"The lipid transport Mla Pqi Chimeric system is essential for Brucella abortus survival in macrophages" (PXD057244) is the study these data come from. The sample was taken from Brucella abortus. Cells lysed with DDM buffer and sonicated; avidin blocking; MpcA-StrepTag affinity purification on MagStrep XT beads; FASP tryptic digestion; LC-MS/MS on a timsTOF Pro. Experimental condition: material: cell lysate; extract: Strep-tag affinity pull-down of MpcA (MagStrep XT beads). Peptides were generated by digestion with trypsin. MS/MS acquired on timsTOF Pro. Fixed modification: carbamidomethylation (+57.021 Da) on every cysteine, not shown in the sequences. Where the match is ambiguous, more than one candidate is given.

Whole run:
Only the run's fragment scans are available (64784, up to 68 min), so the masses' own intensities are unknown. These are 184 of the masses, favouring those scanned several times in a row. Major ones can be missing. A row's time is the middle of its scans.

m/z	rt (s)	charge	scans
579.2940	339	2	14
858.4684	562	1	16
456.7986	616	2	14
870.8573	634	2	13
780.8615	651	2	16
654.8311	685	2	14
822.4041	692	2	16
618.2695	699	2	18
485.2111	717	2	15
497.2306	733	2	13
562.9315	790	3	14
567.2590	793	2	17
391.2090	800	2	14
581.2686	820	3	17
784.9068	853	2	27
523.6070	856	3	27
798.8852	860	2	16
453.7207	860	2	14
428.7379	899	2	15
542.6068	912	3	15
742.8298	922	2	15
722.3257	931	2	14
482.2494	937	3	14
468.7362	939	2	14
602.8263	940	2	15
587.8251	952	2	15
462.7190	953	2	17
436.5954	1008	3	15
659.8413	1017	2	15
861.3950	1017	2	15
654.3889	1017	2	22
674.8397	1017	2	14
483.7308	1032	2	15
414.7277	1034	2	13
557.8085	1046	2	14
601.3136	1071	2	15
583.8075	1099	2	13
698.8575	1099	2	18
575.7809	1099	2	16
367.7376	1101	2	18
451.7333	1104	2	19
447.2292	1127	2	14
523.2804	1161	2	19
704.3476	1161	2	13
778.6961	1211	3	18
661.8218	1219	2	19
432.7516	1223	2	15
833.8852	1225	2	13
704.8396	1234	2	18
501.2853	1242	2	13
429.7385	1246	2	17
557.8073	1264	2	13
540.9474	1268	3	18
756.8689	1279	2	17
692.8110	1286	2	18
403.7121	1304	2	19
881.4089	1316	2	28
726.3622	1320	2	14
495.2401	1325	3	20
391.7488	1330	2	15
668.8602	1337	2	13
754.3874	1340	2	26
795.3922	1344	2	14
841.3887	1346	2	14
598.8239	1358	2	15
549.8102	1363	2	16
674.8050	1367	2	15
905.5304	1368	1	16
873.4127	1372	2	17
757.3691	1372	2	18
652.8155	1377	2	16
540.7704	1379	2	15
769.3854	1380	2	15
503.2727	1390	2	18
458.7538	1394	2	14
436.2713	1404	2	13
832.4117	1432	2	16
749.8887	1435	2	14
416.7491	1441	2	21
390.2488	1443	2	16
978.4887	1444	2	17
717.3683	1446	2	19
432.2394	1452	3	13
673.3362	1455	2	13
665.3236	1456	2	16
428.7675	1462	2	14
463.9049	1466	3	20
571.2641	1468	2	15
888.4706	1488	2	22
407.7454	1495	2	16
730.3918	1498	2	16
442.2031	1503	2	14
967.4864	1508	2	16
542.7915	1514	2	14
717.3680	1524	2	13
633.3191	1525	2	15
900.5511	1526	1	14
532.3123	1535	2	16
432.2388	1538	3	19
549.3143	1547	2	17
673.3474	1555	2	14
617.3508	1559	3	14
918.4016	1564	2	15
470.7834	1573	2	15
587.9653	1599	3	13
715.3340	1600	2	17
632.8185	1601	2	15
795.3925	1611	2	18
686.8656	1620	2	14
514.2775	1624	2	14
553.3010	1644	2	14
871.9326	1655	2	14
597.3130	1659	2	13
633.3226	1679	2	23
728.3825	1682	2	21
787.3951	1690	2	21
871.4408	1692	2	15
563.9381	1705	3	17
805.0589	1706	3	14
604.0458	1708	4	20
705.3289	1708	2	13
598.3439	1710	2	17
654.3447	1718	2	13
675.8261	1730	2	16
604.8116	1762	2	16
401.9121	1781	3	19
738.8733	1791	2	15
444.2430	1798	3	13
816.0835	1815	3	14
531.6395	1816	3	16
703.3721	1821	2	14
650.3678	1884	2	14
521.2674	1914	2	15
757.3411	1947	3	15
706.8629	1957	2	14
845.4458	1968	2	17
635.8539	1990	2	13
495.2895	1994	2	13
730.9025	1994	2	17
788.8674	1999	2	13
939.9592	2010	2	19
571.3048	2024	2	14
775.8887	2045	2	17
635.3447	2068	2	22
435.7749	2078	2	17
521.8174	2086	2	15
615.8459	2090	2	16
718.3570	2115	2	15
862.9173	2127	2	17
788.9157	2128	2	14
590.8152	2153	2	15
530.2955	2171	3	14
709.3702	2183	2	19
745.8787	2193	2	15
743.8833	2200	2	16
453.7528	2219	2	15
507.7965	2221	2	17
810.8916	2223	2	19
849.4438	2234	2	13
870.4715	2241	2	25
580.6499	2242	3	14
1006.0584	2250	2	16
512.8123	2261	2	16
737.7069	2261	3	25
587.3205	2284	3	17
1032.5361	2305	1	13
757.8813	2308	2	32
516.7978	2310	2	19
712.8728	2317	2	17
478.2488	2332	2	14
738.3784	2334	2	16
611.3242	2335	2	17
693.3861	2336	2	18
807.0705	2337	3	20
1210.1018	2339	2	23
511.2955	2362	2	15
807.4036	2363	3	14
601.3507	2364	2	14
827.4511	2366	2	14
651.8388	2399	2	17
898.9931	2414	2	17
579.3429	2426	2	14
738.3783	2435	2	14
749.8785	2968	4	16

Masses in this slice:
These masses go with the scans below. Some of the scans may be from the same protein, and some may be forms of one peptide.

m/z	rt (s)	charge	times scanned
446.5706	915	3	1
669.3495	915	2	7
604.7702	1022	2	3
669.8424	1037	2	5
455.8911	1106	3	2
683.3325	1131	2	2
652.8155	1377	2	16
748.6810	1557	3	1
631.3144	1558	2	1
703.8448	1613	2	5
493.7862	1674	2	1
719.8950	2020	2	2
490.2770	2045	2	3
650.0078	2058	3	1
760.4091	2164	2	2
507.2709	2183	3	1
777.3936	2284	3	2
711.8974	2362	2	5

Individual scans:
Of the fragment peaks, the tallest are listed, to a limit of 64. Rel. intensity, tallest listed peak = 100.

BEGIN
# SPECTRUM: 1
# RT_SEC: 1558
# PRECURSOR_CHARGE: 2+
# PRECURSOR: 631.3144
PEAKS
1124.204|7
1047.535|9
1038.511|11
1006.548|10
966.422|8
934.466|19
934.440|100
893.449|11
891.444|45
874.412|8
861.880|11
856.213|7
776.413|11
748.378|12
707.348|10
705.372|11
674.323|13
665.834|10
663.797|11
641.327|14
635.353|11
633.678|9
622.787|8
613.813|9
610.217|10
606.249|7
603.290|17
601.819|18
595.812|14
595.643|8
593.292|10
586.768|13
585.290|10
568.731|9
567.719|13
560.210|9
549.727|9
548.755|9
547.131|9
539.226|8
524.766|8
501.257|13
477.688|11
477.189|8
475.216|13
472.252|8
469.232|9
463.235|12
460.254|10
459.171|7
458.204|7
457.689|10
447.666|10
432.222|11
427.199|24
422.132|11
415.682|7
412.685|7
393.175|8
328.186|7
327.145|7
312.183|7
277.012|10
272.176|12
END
Hits:
  DVLPYAQAGDGR | high
From: Glycolate oxidase, subunit GlcE (glcE, Q579R4)
Identified fragments: y9+ 934.44 | y6+ 603.29 | b6-H2O+ 641.33 | y7+ 674.32 | y10+ 1047.54 | precursor-NH3++ 622.79 | b3+ 328.19 | y5-NH3+ 458.20

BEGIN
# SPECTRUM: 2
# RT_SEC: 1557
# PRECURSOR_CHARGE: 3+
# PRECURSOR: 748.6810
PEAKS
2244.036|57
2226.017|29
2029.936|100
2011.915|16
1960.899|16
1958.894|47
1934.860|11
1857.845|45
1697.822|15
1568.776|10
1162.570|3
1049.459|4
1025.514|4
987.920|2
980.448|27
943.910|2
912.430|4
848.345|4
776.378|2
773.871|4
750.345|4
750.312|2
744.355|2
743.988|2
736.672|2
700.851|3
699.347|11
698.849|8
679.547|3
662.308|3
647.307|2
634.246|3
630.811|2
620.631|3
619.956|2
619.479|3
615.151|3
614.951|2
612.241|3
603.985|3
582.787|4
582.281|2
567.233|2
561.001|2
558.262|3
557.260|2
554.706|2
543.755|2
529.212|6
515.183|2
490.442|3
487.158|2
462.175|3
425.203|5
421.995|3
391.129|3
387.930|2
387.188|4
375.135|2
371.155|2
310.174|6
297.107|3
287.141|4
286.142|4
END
Hits:
  DVATCEATPHHLTLSADDYK | very high
From: PyrC-1, dihydroorotase, multifunctional complex type protein (pyrC-1, Q57E74)
Identified fragments: y18+ 2029.94 | precursor+ 2244.04 | y17+ 1958.89 | y16+ 1857.85 | y18-H2O+ 2011.92 | y15+ 1697.82 | y12++ isotope 699.35 | b18+ 1934.86 | y14+ 1568.78 | y12++ 698.85 | b5-H2O+ 529.21 | y2+ 310.17 | y3+ 425.20 | b8+ 848.35 | b4+ 387.19 | y8+ 912.43 | b19++ 1049.46 | b14++ 773.87 | y9+ 1025.51 | b3+ 286.14 | y10+ 1162.57 | int TCE 391.13 | y14-NH3++ 776.38

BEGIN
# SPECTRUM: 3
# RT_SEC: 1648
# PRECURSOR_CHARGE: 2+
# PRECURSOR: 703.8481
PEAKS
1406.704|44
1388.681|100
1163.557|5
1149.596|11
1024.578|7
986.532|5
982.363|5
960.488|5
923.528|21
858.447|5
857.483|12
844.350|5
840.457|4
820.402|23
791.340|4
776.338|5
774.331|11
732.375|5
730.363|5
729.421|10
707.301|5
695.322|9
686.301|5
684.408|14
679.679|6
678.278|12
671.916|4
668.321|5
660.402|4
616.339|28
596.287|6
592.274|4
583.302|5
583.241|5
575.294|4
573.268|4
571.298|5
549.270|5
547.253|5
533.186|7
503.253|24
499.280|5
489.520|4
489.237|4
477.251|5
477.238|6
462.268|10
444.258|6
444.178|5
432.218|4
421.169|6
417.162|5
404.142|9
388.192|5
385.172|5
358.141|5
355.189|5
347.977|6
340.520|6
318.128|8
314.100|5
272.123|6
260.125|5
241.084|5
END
Hits:
  TGTIDVLDDSQSR | high
From: Glycolate oxidase, subunit GlcE (glcE, Q579R4)
Identified fragments: precursor-NH3++ 695.32 | y4+ 477.24 | b3+ 260.13 | y6+ 707.30 | y5+ 592.27

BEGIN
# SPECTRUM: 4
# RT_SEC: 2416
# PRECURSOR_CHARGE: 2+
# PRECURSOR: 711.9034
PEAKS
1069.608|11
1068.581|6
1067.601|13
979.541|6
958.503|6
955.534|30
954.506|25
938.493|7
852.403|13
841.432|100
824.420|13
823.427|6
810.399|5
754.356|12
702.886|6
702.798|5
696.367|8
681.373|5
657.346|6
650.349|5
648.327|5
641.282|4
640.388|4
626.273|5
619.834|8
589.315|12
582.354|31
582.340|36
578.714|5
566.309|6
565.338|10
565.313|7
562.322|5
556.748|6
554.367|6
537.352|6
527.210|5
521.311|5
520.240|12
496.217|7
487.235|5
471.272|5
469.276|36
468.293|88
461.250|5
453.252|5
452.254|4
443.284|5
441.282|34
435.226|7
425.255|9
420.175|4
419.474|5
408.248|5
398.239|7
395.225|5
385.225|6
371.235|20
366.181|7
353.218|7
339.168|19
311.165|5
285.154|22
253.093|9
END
Hits:
  ALGNLIQMNPPVR | very high
From: PyrC-1, dihydroorotase, multifunctional complex type protein (pyrC-1, Q57E74)
Identified fragments: y7+ 841.43 | y4+ 468.29 | b5+ 469.28 | y5+ 582.34 | a5+ 441.28 | b6+ 582.35 | y8+ 954.51 | int LGN 285.15 | y3+ 371.24 | b4-NH3+ 339.17 | b8-NH3+ 824.42 | y9+ 1067.60 | b6-NH3+ 565.34 | y11++ 619.83 | int LGNL 398.24 | y5-NH3+ 565.31 | a6+ 554.37 | precursor-H2O++ 702.89 | int IQMN 487.24 | b5-NH3+ 452.25

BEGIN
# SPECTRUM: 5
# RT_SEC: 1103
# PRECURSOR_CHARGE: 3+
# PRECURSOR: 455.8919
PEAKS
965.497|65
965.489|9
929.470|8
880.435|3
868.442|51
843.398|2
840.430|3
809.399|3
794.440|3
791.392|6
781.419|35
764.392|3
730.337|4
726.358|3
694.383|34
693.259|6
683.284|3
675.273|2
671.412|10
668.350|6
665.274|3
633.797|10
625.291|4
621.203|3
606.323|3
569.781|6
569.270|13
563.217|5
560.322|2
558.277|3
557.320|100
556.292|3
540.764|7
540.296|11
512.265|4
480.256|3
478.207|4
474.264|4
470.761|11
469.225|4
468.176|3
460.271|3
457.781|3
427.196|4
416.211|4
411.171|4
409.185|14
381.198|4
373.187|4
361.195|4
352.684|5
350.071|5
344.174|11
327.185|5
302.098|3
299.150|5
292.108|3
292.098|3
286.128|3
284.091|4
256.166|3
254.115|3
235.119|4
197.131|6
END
Hits:
  VEGDPSSHPVWR | very high
From: PyrC-1, dihydroorotase, multifunctional complex type protein (pyrC-1, Q57E74)
Identified fragments: y4+ 557.32 | y8+ 965.50 | y7+ 868.44 | y6+ 781.42 | y5+ 694.38 | int PSSH 409.19 | y10++ 569.27 | y4-NH3+ 540.30 | y2-NH3+ 344.17 | y11++ 633.80 | y9++ 540.76 | int PV 197.13 | int HP 235.12 | y2+ 361.20 | y11-NH3++ 625.29 | y3+ 460.27 | int EGD 302.10 | y6-NH3+ 764.39

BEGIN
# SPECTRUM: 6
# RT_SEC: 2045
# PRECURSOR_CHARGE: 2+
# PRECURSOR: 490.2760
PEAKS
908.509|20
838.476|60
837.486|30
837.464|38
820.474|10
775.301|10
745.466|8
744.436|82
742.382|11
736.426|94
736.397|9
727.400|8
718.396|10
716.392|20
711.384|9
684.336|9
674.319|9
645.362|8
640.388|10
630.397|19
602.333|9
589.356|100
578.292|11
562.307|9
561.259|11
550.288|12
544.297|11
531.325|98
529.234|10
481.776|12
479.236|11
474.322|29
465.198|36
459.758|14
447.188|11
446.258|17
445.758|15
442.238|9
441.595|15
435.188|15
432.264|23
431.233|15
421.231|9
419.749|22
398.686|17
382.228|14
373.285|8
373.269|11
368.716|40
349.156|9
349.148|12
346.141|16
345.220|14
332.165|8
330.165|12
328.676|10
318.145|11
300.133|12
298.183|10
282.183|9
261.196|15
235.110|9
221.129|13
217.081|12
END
Hits:
  AATFDTILK | very high
From: PyrC-1, dihydroorotase, multifunctional complex type protein (pyrC-1, Q57E74)
Identified fragments: y5+ 589.36 | y6+ 736.43 | y6++ 368.72 | int TFDT 465.20 | y8+ 908.51 | y8-H2O++ isotope 446.26 | int ATFD 435.19 | y8-H2O++ 445.76 | int DTI 330.17 | y3+ 373.29

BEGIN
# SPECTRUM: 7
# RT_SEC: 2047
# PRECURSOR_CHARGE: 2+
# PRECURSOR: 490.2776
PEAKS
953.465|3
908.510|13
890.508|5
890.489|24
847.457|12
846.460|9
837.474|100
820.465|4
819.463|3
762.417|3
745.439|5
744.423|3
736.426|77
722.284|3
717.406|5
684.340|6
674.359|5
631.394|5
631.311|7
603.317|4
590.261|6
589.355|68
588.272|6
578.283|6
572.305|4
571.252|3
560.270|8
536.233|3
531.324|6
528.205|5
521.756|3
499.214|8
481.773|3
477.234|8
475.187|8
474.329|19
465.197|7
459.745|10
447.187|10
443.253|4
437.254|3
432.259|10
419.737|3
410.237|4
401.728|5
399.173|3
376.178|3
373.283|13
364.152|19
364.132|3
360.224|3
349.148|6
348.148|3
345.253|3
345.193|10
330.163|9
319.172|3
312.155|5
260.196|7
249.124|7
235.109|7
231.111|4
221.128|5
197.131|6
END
The same precursor as scan 6 and at about the same time. Recurring here: that scan's y3+, y5+, y6+ and y8+.
Hits:
  AATFDTILK | very high
From: PyrC-1, dihydroorotase, multifunctional complex type protein (pyrC-1, Q57E74)
Identified fragments: y7+ 837.47 | y6+ 736.43 | y5+ 589.36 | y4+ 474.33 | int TFD 364.15 | y8+ 908.51 | y3+ 373.28 | int FDTI 477.23 | int TFDT 465.20 | int TF 249.12 | y2+ 260.20 | int TF-CO 221.13 | y7-H2O++ 410.24 | int TF-H2O 231.11 | int DTIL 443.25 | y7-H2O+ 819.46

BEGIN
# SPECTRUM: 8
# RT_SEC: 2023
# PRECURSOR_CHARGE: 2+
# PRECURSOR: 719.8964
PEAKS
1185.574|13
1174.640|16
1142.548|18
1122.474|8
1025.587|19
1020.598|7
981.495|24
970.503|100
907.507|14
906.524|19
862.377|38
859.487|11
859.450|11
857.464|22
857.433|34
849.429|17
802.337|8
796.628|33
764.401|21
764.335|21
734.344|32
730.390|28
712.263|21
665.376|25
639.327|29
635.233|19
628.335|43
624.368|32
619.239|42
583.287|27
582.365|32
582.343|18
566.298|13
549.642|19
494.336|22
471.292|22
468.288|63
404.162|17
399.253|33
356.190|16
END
Against scan 4, the neutral mass is about 15.99 Da heavier. The peaks in common include that scan's b6+, y4+ and y5+. Moved by the same mass: that scan's y7+ to 857.43, y8+ to 970.50.
Hits:
  ALGNLIQM(ox)NPPVR | high
From: PyrC-1, dihydroorotase, multifunctional complex type protein (pyrC-1, Q57E74)
Identified fragments: y8+ 970.50 | y4+ 468.29 | y7+ 857.43 | b6+ 582.37 | y6-CH4SO+ 665.38 | b8+ 857.46 | y8-CH4SO+ 906.52 | y5+ 582.34 | b4+ 356.19 | b9-CH4SO+ 907.51

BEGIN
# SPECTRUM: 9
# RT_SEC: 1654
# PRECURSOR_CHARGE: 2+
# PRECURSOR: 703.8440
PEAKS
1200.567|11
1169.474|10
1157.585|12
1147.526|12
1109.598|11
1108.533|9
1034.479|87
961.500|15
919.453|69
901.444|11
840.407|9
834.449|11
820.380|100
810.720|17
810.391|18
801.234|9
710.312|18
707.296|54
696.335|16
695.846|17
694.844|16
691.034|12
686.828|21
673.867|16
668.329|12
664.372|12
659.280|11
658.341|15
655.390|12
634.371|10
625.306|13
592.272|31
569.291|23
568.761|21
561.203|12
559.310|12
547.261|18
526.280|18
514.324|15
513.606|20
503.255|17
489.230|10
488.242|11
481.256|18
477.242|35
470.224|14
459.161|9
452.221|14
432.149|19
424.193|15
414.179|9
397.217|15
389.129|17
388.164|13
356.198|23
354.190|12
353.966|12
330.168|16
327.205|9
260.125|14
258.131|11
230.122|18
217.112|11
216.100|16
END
The same precursor as scan 3 and at about the same time. Recurring here: scan 3's b3+, y4+, y5+ and y6+.
Hits:
  TGTIDVLDDSQSR | very high
From: Glycolate oxidase, subunit GlcE (glcE, Q579R4)
Identified fragments: y7+ 820.38 | y9+ 1034.48 | y8+ 919.45 | y6+ 707.30 | y4+ 477.24 | y5+ 592.27 | b6-H2O+ 569.29 | int TID 330.17 | precursor-H2O++ 694.84 | b5-H2O+ 470.22 | b3+ 260.13 | b5+ 488.24 | y8-H2O+ 901.44

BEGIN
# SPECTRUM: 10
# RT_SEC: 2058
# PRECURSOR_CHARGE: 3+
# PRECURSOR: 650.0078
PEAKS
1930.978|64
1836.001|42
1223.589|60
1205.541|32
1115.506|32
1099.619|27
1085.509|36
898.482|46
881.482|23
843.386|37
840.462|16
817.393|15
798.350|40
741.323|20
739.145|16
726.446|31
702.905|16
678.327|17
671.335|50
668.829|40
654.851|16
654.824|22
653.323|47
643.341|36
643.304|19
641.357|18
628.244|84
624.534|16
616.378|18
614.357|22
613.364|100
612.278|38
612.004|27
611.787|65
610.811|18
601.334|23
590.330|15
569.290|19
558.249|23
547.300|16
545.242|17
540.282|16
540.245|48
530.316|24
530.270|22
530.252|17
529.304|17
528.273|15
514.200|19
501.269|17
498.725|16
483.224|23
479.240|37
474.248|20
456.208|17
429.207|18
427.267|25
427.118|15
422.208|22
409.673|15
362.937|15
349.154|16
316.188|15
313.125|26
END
Hits:
  DNAKDVAELEHLPGAAGIK | high
From: PyrC-1, dihydroorotase, multifunctional complex type protein (pyrC-1, Q57E74)
Identified fragments: y7+ 613.36 | b11++ 611.79 | b8+ 843.39 | b10+ 1085.51 | b11-NH3+ 1205.54 | y8+ 726.45 | b6+ 643.30 | b4+ 429.21 | y14++ 702.91

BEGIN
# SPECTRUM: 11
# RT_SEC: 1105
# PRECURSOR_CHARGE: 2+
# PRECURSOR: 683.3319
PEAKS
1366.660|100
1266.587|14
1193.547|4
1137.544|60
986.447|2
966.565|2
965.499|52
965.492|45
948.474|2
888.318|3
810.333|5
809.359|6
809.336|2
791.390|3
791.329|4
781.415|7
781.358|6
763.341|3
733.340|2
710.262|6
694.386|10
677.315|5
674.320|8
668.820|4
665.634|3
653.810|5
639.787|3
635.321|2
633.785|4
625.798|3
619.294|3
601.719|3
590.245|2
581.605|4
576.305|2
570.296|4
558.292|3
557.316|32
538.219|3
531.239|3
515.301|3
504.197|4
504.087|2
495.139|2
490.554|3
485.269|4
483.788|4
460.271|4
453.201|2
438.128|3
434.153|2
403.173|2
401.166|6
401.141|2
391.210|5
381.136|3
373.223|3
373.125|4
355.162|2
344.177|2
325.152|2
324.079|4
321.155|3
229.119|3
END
The same neutral mass as scan 5, at another charge and at about the same time. The peaks in common include that scan's y3+, y4+, y5+, y6+, y8+ and y11++.
Hits:
  VEGDPSSHPVWR | very high
From: PyrC-1, dihydroorotase, multifunctional complex type protein (pyrC-1, Q57E74)
Identified fragments: y10+ 1137.54 | y8+ 965.49 | y4+ 557.32 | y11+ 1266.59 | y5+ 694.39 | precursor-H2O++ 674.32 | y6+ 781.42 | b4+ 401.17 | y6++ 391.21 | y3+ 460.27 | b8-H2O+ 791.33 | y11++ 633.79 | b2+ 229.12 | y8-NH3+ 948.47 | y2-NH3+ 344.18 | b8+ 809.34

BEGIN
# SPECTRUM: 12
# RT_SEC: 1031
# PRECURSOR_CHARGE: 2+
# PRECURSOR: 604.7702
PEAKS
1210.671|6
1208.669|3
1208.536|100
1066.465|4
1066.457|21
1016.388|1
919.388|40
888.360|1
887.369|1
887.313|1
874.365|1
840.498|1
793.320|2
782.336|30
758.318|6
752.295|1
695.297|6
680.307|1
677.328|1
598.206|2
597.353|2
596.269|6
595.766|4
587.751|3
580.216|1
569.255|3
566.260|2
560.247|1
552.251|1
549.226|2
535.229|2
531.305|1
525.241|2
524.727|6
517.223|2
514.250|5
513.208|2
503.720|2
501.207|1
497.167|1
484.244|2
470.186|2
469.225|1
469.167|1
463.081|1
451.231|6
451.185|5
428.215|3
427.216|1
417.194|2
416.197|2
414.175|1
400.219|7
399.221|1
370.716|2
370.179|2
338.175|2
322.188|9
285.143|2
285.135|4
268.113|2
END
Hits:
  AAFHSEDEFR | very high
From: PyrC-1, dihydroorotase, multifunctional complex type protein (pyrC-1, Q57E74)
Identified fragments: precursor+ 1208.54 | y7+ 919.39 | y6+ 782.34 | y8+ 1066.46 | y2+ 322.19 | precursor-NH3++ 596.27 | y3+ 451.23 | y5+ 695.30 | y8-H2O++ 524.73 | b7+ 758.32 | b5+ 514.25 | y7-H2O++ 451.19 | int FH 285.14 | precursor-H2O++ 595.77 | y9++ 569.26 | y4-NH3+ 549.23 | y4+ 566.26 | int HSED 469.17 | y9-H2O++ 560.25 | b8+ 887.37 | b4+ 427.22

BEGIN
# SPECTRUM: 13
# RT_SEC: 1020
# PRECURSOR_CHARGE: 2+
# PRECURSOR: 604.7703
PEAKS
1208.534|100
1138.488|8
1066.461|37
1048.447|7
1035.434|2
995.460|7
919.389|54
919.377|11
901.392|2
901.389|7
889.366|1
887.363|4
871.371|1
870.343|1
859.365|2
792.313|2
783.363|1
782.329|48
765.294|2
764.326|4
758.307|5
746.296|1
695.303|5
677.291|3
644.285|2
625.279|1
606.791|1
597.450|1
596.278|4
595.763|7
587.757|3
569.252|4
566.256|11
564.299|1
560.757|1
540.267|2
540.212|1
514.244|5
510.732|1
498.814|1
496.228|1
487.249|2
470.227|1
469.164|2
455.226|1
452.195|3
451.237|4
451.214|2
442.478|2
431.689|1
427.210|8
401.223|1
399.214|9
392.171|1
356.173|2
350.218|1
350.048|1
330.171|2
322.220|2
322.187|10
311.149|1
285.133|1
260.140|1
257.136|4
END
Same precursor as scan 12 and at about the same time. Recurring here: scan 12's y2+, y3+, y4+, y5+, y6+, y7+, y8+ and y9++.
Hits:
  AAFHSEDEFR | very high
From: PyrC-1, dihydroorotase, multifunctional complex type protein (pyrC-1, Q57E74)
Identified fragments: precursor+ 1208.53 | y7+ 919.39 | y6+ 782.33 | y8+ 1066.46 | y4+ 566.26 | y2+ 322.19 | a4+ 399.21 | b4+ 427.21 | y8-H2O+ 1048.45 | y7-H2O+ 901.39 | precursor-H2O++ 595.76 | b7+ 758.31 | y5+ 695.30 | b5+ 514.24 | y3+ 451.24 | y9++ 569.25 | b8+ 887.36 | y6-H2O+ 764.33 | y5-H2O+ 677.29 | int AFH 356.17 | y6-NH3+ 765.29 | int FH 285.13 | b5-H2O+ 496.23 | b6-H2O+ 625.28

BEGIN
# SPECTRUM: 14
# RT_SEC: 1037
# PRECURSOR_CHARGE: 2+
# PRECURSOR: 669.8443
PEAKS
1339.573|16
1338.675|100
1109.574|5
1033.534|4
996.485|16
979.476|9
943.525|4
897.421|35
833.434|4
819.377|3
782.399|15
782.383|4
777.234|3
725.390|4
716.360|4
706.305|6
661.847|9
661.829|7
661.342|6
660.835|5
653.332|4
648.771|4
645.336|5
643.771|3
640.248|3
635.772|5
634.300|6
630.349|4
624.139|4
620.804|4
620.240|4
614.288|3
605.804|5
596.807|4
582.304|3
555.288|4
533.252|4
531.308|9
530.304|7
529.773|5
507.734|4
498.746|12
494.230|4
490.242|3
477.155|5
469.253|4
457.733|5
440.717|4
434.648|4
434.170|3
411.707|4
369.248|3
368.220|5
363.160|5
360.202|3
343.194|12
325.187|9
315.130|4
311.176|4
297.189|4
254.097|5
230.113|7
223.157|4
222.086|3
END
Hits:
  GATIVN(deam)HDGIGQR | very high
From: PyrC-1, dihydroorotase, multifunctional complex type protein (pyrC-1, Q57E74)
Identified fragments: precursor+ 1338.68 | y8+ 897.42 | y9+ 996.49 | b4+ 343.19 | y9++ 498.75 | b10+ 979.48 | b4-H2O+ 325.19 | precursor-H2O++ 2nd isotope 661.85 | y5+ 530.30 | b3+ 230.11 | precursor-H2O++ isotope 661.34 | y11++ 605.80 | y6+ 645.34 | y10+ 1109.57 | precursor-H2O++ 660.84 | y11-H2O++ 596.81 | y10++ 555.29 | y7+ 782.38 | y3+ 360.20 | b10++ 490.24

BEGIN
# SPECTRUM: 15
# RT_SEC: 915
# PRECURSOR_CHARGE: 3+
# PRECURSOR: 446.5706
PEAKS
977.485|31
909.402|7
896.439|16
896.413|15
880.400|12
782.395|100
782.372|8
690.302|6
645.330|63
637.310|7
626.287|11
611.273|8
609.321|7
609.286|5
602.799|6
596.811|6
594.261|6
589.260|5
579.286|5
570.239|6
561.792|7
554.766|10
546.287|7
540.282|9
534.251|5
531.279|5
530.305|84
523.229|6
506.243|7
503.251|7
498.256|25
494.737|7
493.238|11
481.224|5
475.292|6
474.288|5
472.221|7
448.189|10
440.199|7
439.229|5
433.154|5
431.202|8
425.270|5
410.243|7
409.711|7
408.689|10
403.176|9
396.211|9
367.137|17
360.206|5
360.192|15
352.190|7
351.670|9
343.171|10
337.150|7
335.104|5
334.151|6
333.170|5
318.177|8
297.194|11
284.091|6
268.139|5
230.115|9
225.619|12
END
Against scan 14, this peptide measures about 0.98 Da lighter. Shared peaks include that scan's b3+, y3+, y5+, y6+ and y7+. Shifted by that mass, divided by the ion's charge: that scan's y8+ to 896.44, y9++ to 498.26.
Hits:
  GATIVNHDGIGQR | very high
From: PyrC-1, dihydroorotase, multifunctional complex type protein (pyrC-1, Q57E74)
Identified fragments: y7+ 782.40 | y5+ 530.31 | y6+ 645.33 | y9-H2O+ 977.49 | y9++ 498.26 | int NHD 367.14 | y8+ 896.44 | y3-NH3+ 343.17 | b3+ 230.12 | y10-NH3++ 546.29 | y11-NH3++ 596.81 | y3+ 360.21

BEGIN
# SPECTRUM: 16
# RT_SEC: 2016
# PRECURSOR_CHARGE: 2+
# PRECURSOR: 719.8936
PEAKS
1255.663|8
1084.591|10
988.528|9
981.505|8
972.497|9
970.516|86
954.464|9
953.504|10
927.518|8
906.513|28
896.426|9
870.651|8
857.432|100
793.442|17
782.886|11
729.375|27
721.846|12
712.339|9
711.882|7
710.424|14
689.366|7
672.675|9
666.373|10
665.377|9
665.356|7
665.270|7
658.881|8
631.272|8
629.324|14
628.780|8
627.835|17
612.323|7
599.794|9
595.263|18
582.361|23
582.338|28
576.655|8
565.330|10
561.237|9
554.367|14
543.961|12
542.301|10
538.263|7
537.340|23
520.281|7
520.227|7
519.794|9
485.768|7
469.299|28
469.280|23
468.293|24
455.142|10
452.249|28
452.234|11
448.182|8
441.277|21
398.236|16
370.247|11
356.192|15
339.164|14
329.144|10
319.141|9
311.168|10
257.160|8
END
The same precursor as scan 8 and at about the same time. The peaks in common include scan 8's b4+, b6+, y4+, y5+, y7+ and y8+.
Hits:
  ALGNLIQM(ox)NPPVR | very high
From: PyrC-1, dihydroorotase, multifunctional complex type protein (pyrC-1, Q57E74)
Identified fragments: y7+ 857.43 | y8+ 970.52 | b5-NH3+ 452.25 | y5+ 582.34 | y8-CH4SO+ 906.51 | y6+ 729.38 | y4+ 468.29 | b6+ 582.36 | b5+ 469.28 | y11++ 627.84 | b4+ 356.19 | a6+ 554.37 | b4-NH3+ 339.16 | b7+ 710.42 | b6-NH3+ 565.33 | b9-H2O+ 953.50 | y9++ 542.30 | b9-NH3+ 954.46 | y6-CH4SO+ 665.38 | y6-NH3+ 712.34 | y2-NH3+ 257.16 | y8++ 485.77

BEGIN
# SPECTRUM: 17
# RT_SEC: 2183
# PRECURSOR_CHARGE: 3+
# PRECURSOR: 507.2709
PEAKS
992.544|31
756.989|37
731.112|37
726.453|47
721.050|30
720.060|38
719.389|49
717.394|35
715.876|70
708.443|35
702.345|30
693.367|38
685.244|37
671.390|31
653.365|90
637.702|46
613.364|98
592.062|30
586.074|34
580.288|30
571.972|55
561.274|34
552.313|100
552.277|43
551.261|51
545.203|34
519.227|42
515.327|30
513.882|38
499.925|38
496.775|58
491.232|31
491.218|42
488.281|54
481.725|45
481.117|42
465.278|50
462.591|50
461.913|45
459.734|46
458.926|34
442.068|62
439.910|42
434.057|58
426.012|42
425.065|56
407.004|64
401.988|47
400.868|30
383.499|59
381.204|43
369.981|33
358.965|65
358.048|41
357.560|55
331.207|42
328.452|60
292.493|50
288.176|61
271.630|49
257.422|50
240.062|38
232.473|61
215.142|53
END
Hits:
  DVAELEHLPGAAGIK | high
From: PyrC-1, dihydroorotase, multifunctional complex type protein (pyrC-1, Q57E74)
Identified fragments: y7+ 613.36 | y13++ 653.37 | y10++ 496.78 | y8+ 726.45 | y10+ 992.54

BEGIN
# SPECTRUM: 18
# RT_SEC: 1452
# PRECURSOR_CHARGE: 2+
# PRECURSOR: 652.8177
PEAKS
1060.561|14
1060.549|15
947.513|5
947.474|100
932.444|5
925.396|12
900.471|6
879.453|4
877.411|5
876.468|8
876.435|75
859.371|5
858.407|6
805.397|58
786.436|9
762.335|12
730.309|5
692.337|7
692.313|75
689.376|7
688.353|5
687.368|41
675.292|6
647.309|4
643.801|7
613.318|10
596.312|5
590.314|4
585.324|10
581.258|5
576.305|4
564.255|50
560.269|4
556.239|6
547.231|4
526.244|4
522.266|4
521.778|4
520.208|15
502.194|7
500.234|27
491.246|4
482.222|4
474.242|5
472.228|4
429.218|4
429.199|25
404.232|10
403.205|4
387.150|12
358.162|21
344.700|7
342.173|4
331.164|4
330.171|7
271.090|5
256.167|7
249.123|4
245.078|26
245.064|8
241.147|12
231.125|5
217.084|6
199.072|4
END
Hits:
  DEIAALQCTQR | very high
From: PyrC-1, dihydroorotase, multifunctional complex type protein (pyrC-1, Q57E74)
Identified fragments: y8+ 947.47 | y5+ 692.31 | y7+ 876.44 | y6+ 805.40 | y4+ 564.26 | b5+ 500.23 | b2+ 245.08 | b4+ 429.20 | b3+ 358.16 | y9+ 1060.56 | y3+ 404.23 | a6+ 585.32 | b6+ 613.32 | precursor-H2O++ 643.80 | int IAA 256.17 | a3+ 330.17 | y5-NH3+ 675.29 | a2+ 217.08 | y8++ 474.24 | y9-H2O++ 521.78 | y6++ 403.21 | b5-H2O+ 482.22 | y4-NH3+ 547.23 | y9-NH3++ 522.27

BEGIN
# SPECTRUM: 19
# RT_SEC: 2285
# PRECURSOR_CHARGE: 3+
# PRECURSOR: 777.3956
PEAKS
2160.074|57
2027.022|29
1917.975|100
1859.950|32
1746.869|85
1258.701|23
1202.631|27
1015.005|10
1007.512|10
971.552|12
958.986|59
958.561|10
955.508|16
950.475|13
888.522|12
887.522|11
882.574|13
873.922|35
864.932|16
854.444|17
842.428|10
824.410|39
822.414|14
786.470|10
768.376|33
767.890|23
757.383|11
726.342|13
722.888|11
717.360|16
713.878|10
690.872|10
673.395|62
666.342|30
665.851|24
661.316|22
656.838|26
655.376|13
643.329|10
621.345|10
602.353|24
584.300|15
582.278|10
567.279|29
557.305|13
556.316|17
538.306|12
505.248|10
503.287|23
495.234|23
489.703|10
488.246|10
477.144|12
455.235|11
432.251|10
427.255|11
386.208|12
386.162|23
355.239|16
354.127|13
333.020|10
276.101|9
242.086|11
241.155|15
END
Hits:
  GIDQGIVDVLGSDHAPHTLEEK | high
From: PyrC-1, dihydroorotase, multifunctional complex type protein (pyrC-1, Q57E74)
Identified fragments: y16+ 1746.87 | y18++ 958.99 | y20+ 2160.07 | y15++ 824.41 | y16++ 873.92 | y17+ 1859.95 | b7-NH3+ 666.34 | y19-H2O+ 2027.02 | b6-NH3+ 567.28 | y16-H2O++ 864.93 | y13++ 717.36 | b6+ 584.30 | y18-NH3++ 950.48 | int IVDV 427.26

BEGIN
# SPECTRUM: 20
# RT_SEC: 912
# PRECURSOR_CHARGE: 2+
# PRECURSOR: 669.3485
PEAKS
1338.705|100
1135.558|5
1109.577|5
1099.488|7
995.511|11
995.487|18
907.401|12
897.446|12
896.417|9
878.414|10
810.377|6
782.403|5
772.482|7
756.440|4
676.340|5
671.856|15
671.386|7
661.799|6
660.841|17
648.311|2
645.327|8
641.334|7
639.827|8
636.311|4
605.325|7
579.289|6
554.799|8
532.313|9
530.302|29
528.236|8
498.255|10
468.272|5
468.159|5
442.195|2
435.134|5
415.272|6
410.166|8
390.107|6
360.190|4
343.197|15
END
Same neutral mass as scan 15, in a different charge state and at about the same time. Shared peaks include scan 15's y5+, y6+, y7+ and y9++.
Hits:
  GATIVNHDGIGQR | very high
From: PyrC-1, dihydroorotase, multifunctional complex type protein (pyrC-1, Q57E74)
Identified fragments: y5+ 530.30 | precursor-NH3++ 660.84 | b4+ 343.20 | y9+ 995.51 | y9++ 498.26 | y8-H2O+ 878.41 | y8+ 896.42 | y10++ 554.80 | y6+ 645.33 | y11++ 605.33 | b7-NH3+ 676.34 | y7+ 782.40

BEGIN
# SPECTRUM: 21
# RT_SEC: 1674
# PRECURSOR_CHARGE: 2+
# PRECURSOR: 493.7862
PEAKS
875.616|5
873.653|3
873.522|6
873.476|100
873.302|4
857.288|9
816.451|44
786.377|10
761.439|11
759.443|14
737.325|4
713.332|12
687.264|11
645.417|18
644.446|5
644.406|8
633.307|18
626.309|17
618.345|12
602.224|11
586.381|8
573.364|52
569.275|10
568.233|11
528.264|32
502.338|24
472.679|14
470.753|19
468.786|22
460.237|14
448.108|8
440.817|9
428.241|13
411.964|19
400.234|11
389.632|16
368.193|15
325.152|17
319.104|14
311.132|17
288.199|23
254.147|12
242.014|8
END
Hits:
  LGGDAATILR | very high
From: Glycolate oxidase, subunit GlcE (glcE, Q579R4)
Identified fragments: y9+ 873.48 | y5+ 573.36 | y8+ 816.45 | y4+ 502.34 | y2+ 288.20 | b4-H2O+ 325.15 | y7+ 759.44 | y9-H2O++ 428.24 | y6+ 644.41

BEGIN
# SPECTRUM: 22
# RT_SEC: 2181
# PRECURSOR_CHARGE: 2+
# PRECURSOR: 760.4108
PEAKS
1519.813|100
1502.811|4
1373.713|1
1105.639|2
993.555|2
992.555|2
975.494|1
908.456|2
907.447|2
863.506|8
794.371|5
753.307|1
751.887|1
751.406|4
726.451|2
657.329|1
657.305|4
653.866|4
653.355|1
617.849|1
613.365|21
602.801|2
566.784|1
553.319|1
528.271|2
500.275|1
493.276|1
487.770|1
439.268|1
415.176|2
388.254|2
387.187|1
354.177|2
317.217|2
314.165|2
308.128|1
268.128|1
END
The same neutral mass as scan 17, in a different charge state and at about the same time. Shared peaks include that scan's y7+, y8+, y10+ and y13++.
Hits:
  DVAELEHLPGAAGIK | very high
From: PyrC-1, dihydroorotase, multifunctional complex type protein (pyrC-1, Q57E74)
Identified fragments: precursor+ 1519.81 | y7+ 613.37 | y9+ 863.51 | b7+ 794.37 | precursor-H2O++ 751.41 | b6+ 657.31 | b4+ 415.18 | int PGAAG 354.18 | b5+ 528.27 | b8+ 907.45 | y10+ isotope 993.56 | y10+ 992.56 | y3+ 317.22 | y11+ 1105.64 | y4+ 388.25 | y8+ 726.45 | a4+ 387.19 | b3-H2O+ 268.13 | b14+ 1373.71 | y13++ 653.36 | y11++ 553.32 | y12++ 617.85 | y10-H2O++ 487.77 | precursor-NH3++ 751.89 | int LEHL 493.28 | b11++ 566.78

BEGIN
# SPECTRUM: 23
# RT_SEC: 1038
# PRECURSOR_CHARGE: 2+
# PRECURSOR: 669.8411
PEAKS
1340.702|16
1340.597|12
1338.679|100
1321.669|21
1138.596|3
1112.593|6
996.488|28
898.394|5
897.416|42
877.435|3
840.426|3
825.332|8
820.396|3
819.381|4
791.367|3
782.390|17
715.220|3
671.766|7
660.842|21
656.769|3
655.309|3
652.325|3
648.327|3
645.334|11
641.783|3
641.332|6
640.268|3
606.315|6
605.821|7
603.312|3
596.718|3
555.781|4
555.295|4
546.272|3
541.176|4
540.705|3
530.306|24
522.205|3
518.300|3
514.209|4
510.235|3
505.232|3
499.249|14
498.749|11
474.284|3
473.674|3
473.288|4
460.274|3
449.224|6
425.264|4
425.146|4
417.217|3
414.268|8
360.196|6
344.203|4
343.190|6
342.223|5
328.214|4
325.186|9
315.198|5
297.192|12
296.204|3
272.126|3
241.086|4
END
The same precursor as scan 14 and at about the same time. Shared peaks include scan 14's y3+, y5+, y6+, y7+, y8+, y9+, y9++ and y10++.
Hits:
  GATIVN(deam)HDGIGQR | very high
From: PyrC-1, dihydroorotase, multifunctional complex type protein (pyrC-1, Q57E74)
Identified fragments: precursor+ 1338.68 | y8+ 897.42 | y9+ 996.49 | y5+ 530.31 | precursor-H2O++ 660.84 | y7+ 782.39 | y6+ 645.33 | y9++ 498.75 | b4-H2O+ 325.19 | y11++ 605.82 | y12++ 641.33 | y3+ 360.20 | y10++ 555.30 | y4+ 473.29 | b11-NH3++ 510.24 | b8-H2O+ 791.37

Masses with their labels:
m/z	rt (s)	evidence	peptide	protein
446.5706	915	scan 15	GATIVNHDGIGQR	pyrC-1
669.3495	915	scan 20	GATIVNHDGIGQR	pyrC-1
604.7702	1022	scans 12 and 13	AAFHSEDEFR	pyrC-1
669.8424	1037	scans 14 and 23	GATIVN(deam)HDGIGQR	pyrC-1
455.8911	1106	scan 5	VEGDPSSHPVWR	pyrC-1
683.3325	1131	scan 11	VEGDPSSHPVWR	pyrC-1
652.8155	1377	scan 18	DEIAALQCTQR	pyrC-1
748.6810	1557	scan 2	DVATCEATPHHLTLSADDYK	pyrC-1
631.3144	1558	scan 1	DVLPYAQAGDGR	glcE
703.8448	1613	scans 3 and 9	TGTIDVLDDSQSR	glcE
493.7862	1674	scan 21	LGGDAATILR	glcE
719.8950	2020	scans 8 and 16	ALGNLIQM(ox)NPPVR	pyrC-1
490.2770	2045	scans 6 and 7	AATFDTILK	pyrC-1
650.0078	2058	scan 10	DNAKDVAELEHLPGAAGIK	pyrC-1
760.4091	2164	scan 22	DVAELEHLPGAAGIK	pyrC-1
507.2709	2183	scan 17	DVAELEHLPGAAGIK	pyrC-1
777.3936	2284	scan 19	GIDQGIVDVLGSDHAPHTLEEK	pyrC-1
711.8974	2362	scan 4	ALGNLIQMNPPVR	pyrC-1

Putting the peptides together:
- Scans 1, 3, 9 and 21: 3 peptides of Glycolate oxidase, subunit GlcE (glcE, Q579R4). These scans cover residues 235-244, 266-278 and 286-297 of its 410 residues.
- Scans 2, 4, 5, 6, 7, 8, 10, 11, 12, 13, 14, 15, 16, 17, 18, 19, 20, 22 and 23: 10 peptides of PyrC-1, dihydroorotase, multifunctional complex type protein (pyrC-1, Q57E74). These scans cover residues 2-23, 131-149, 178-187, 196-218, 249-281 and 292-313 of its 444 residues.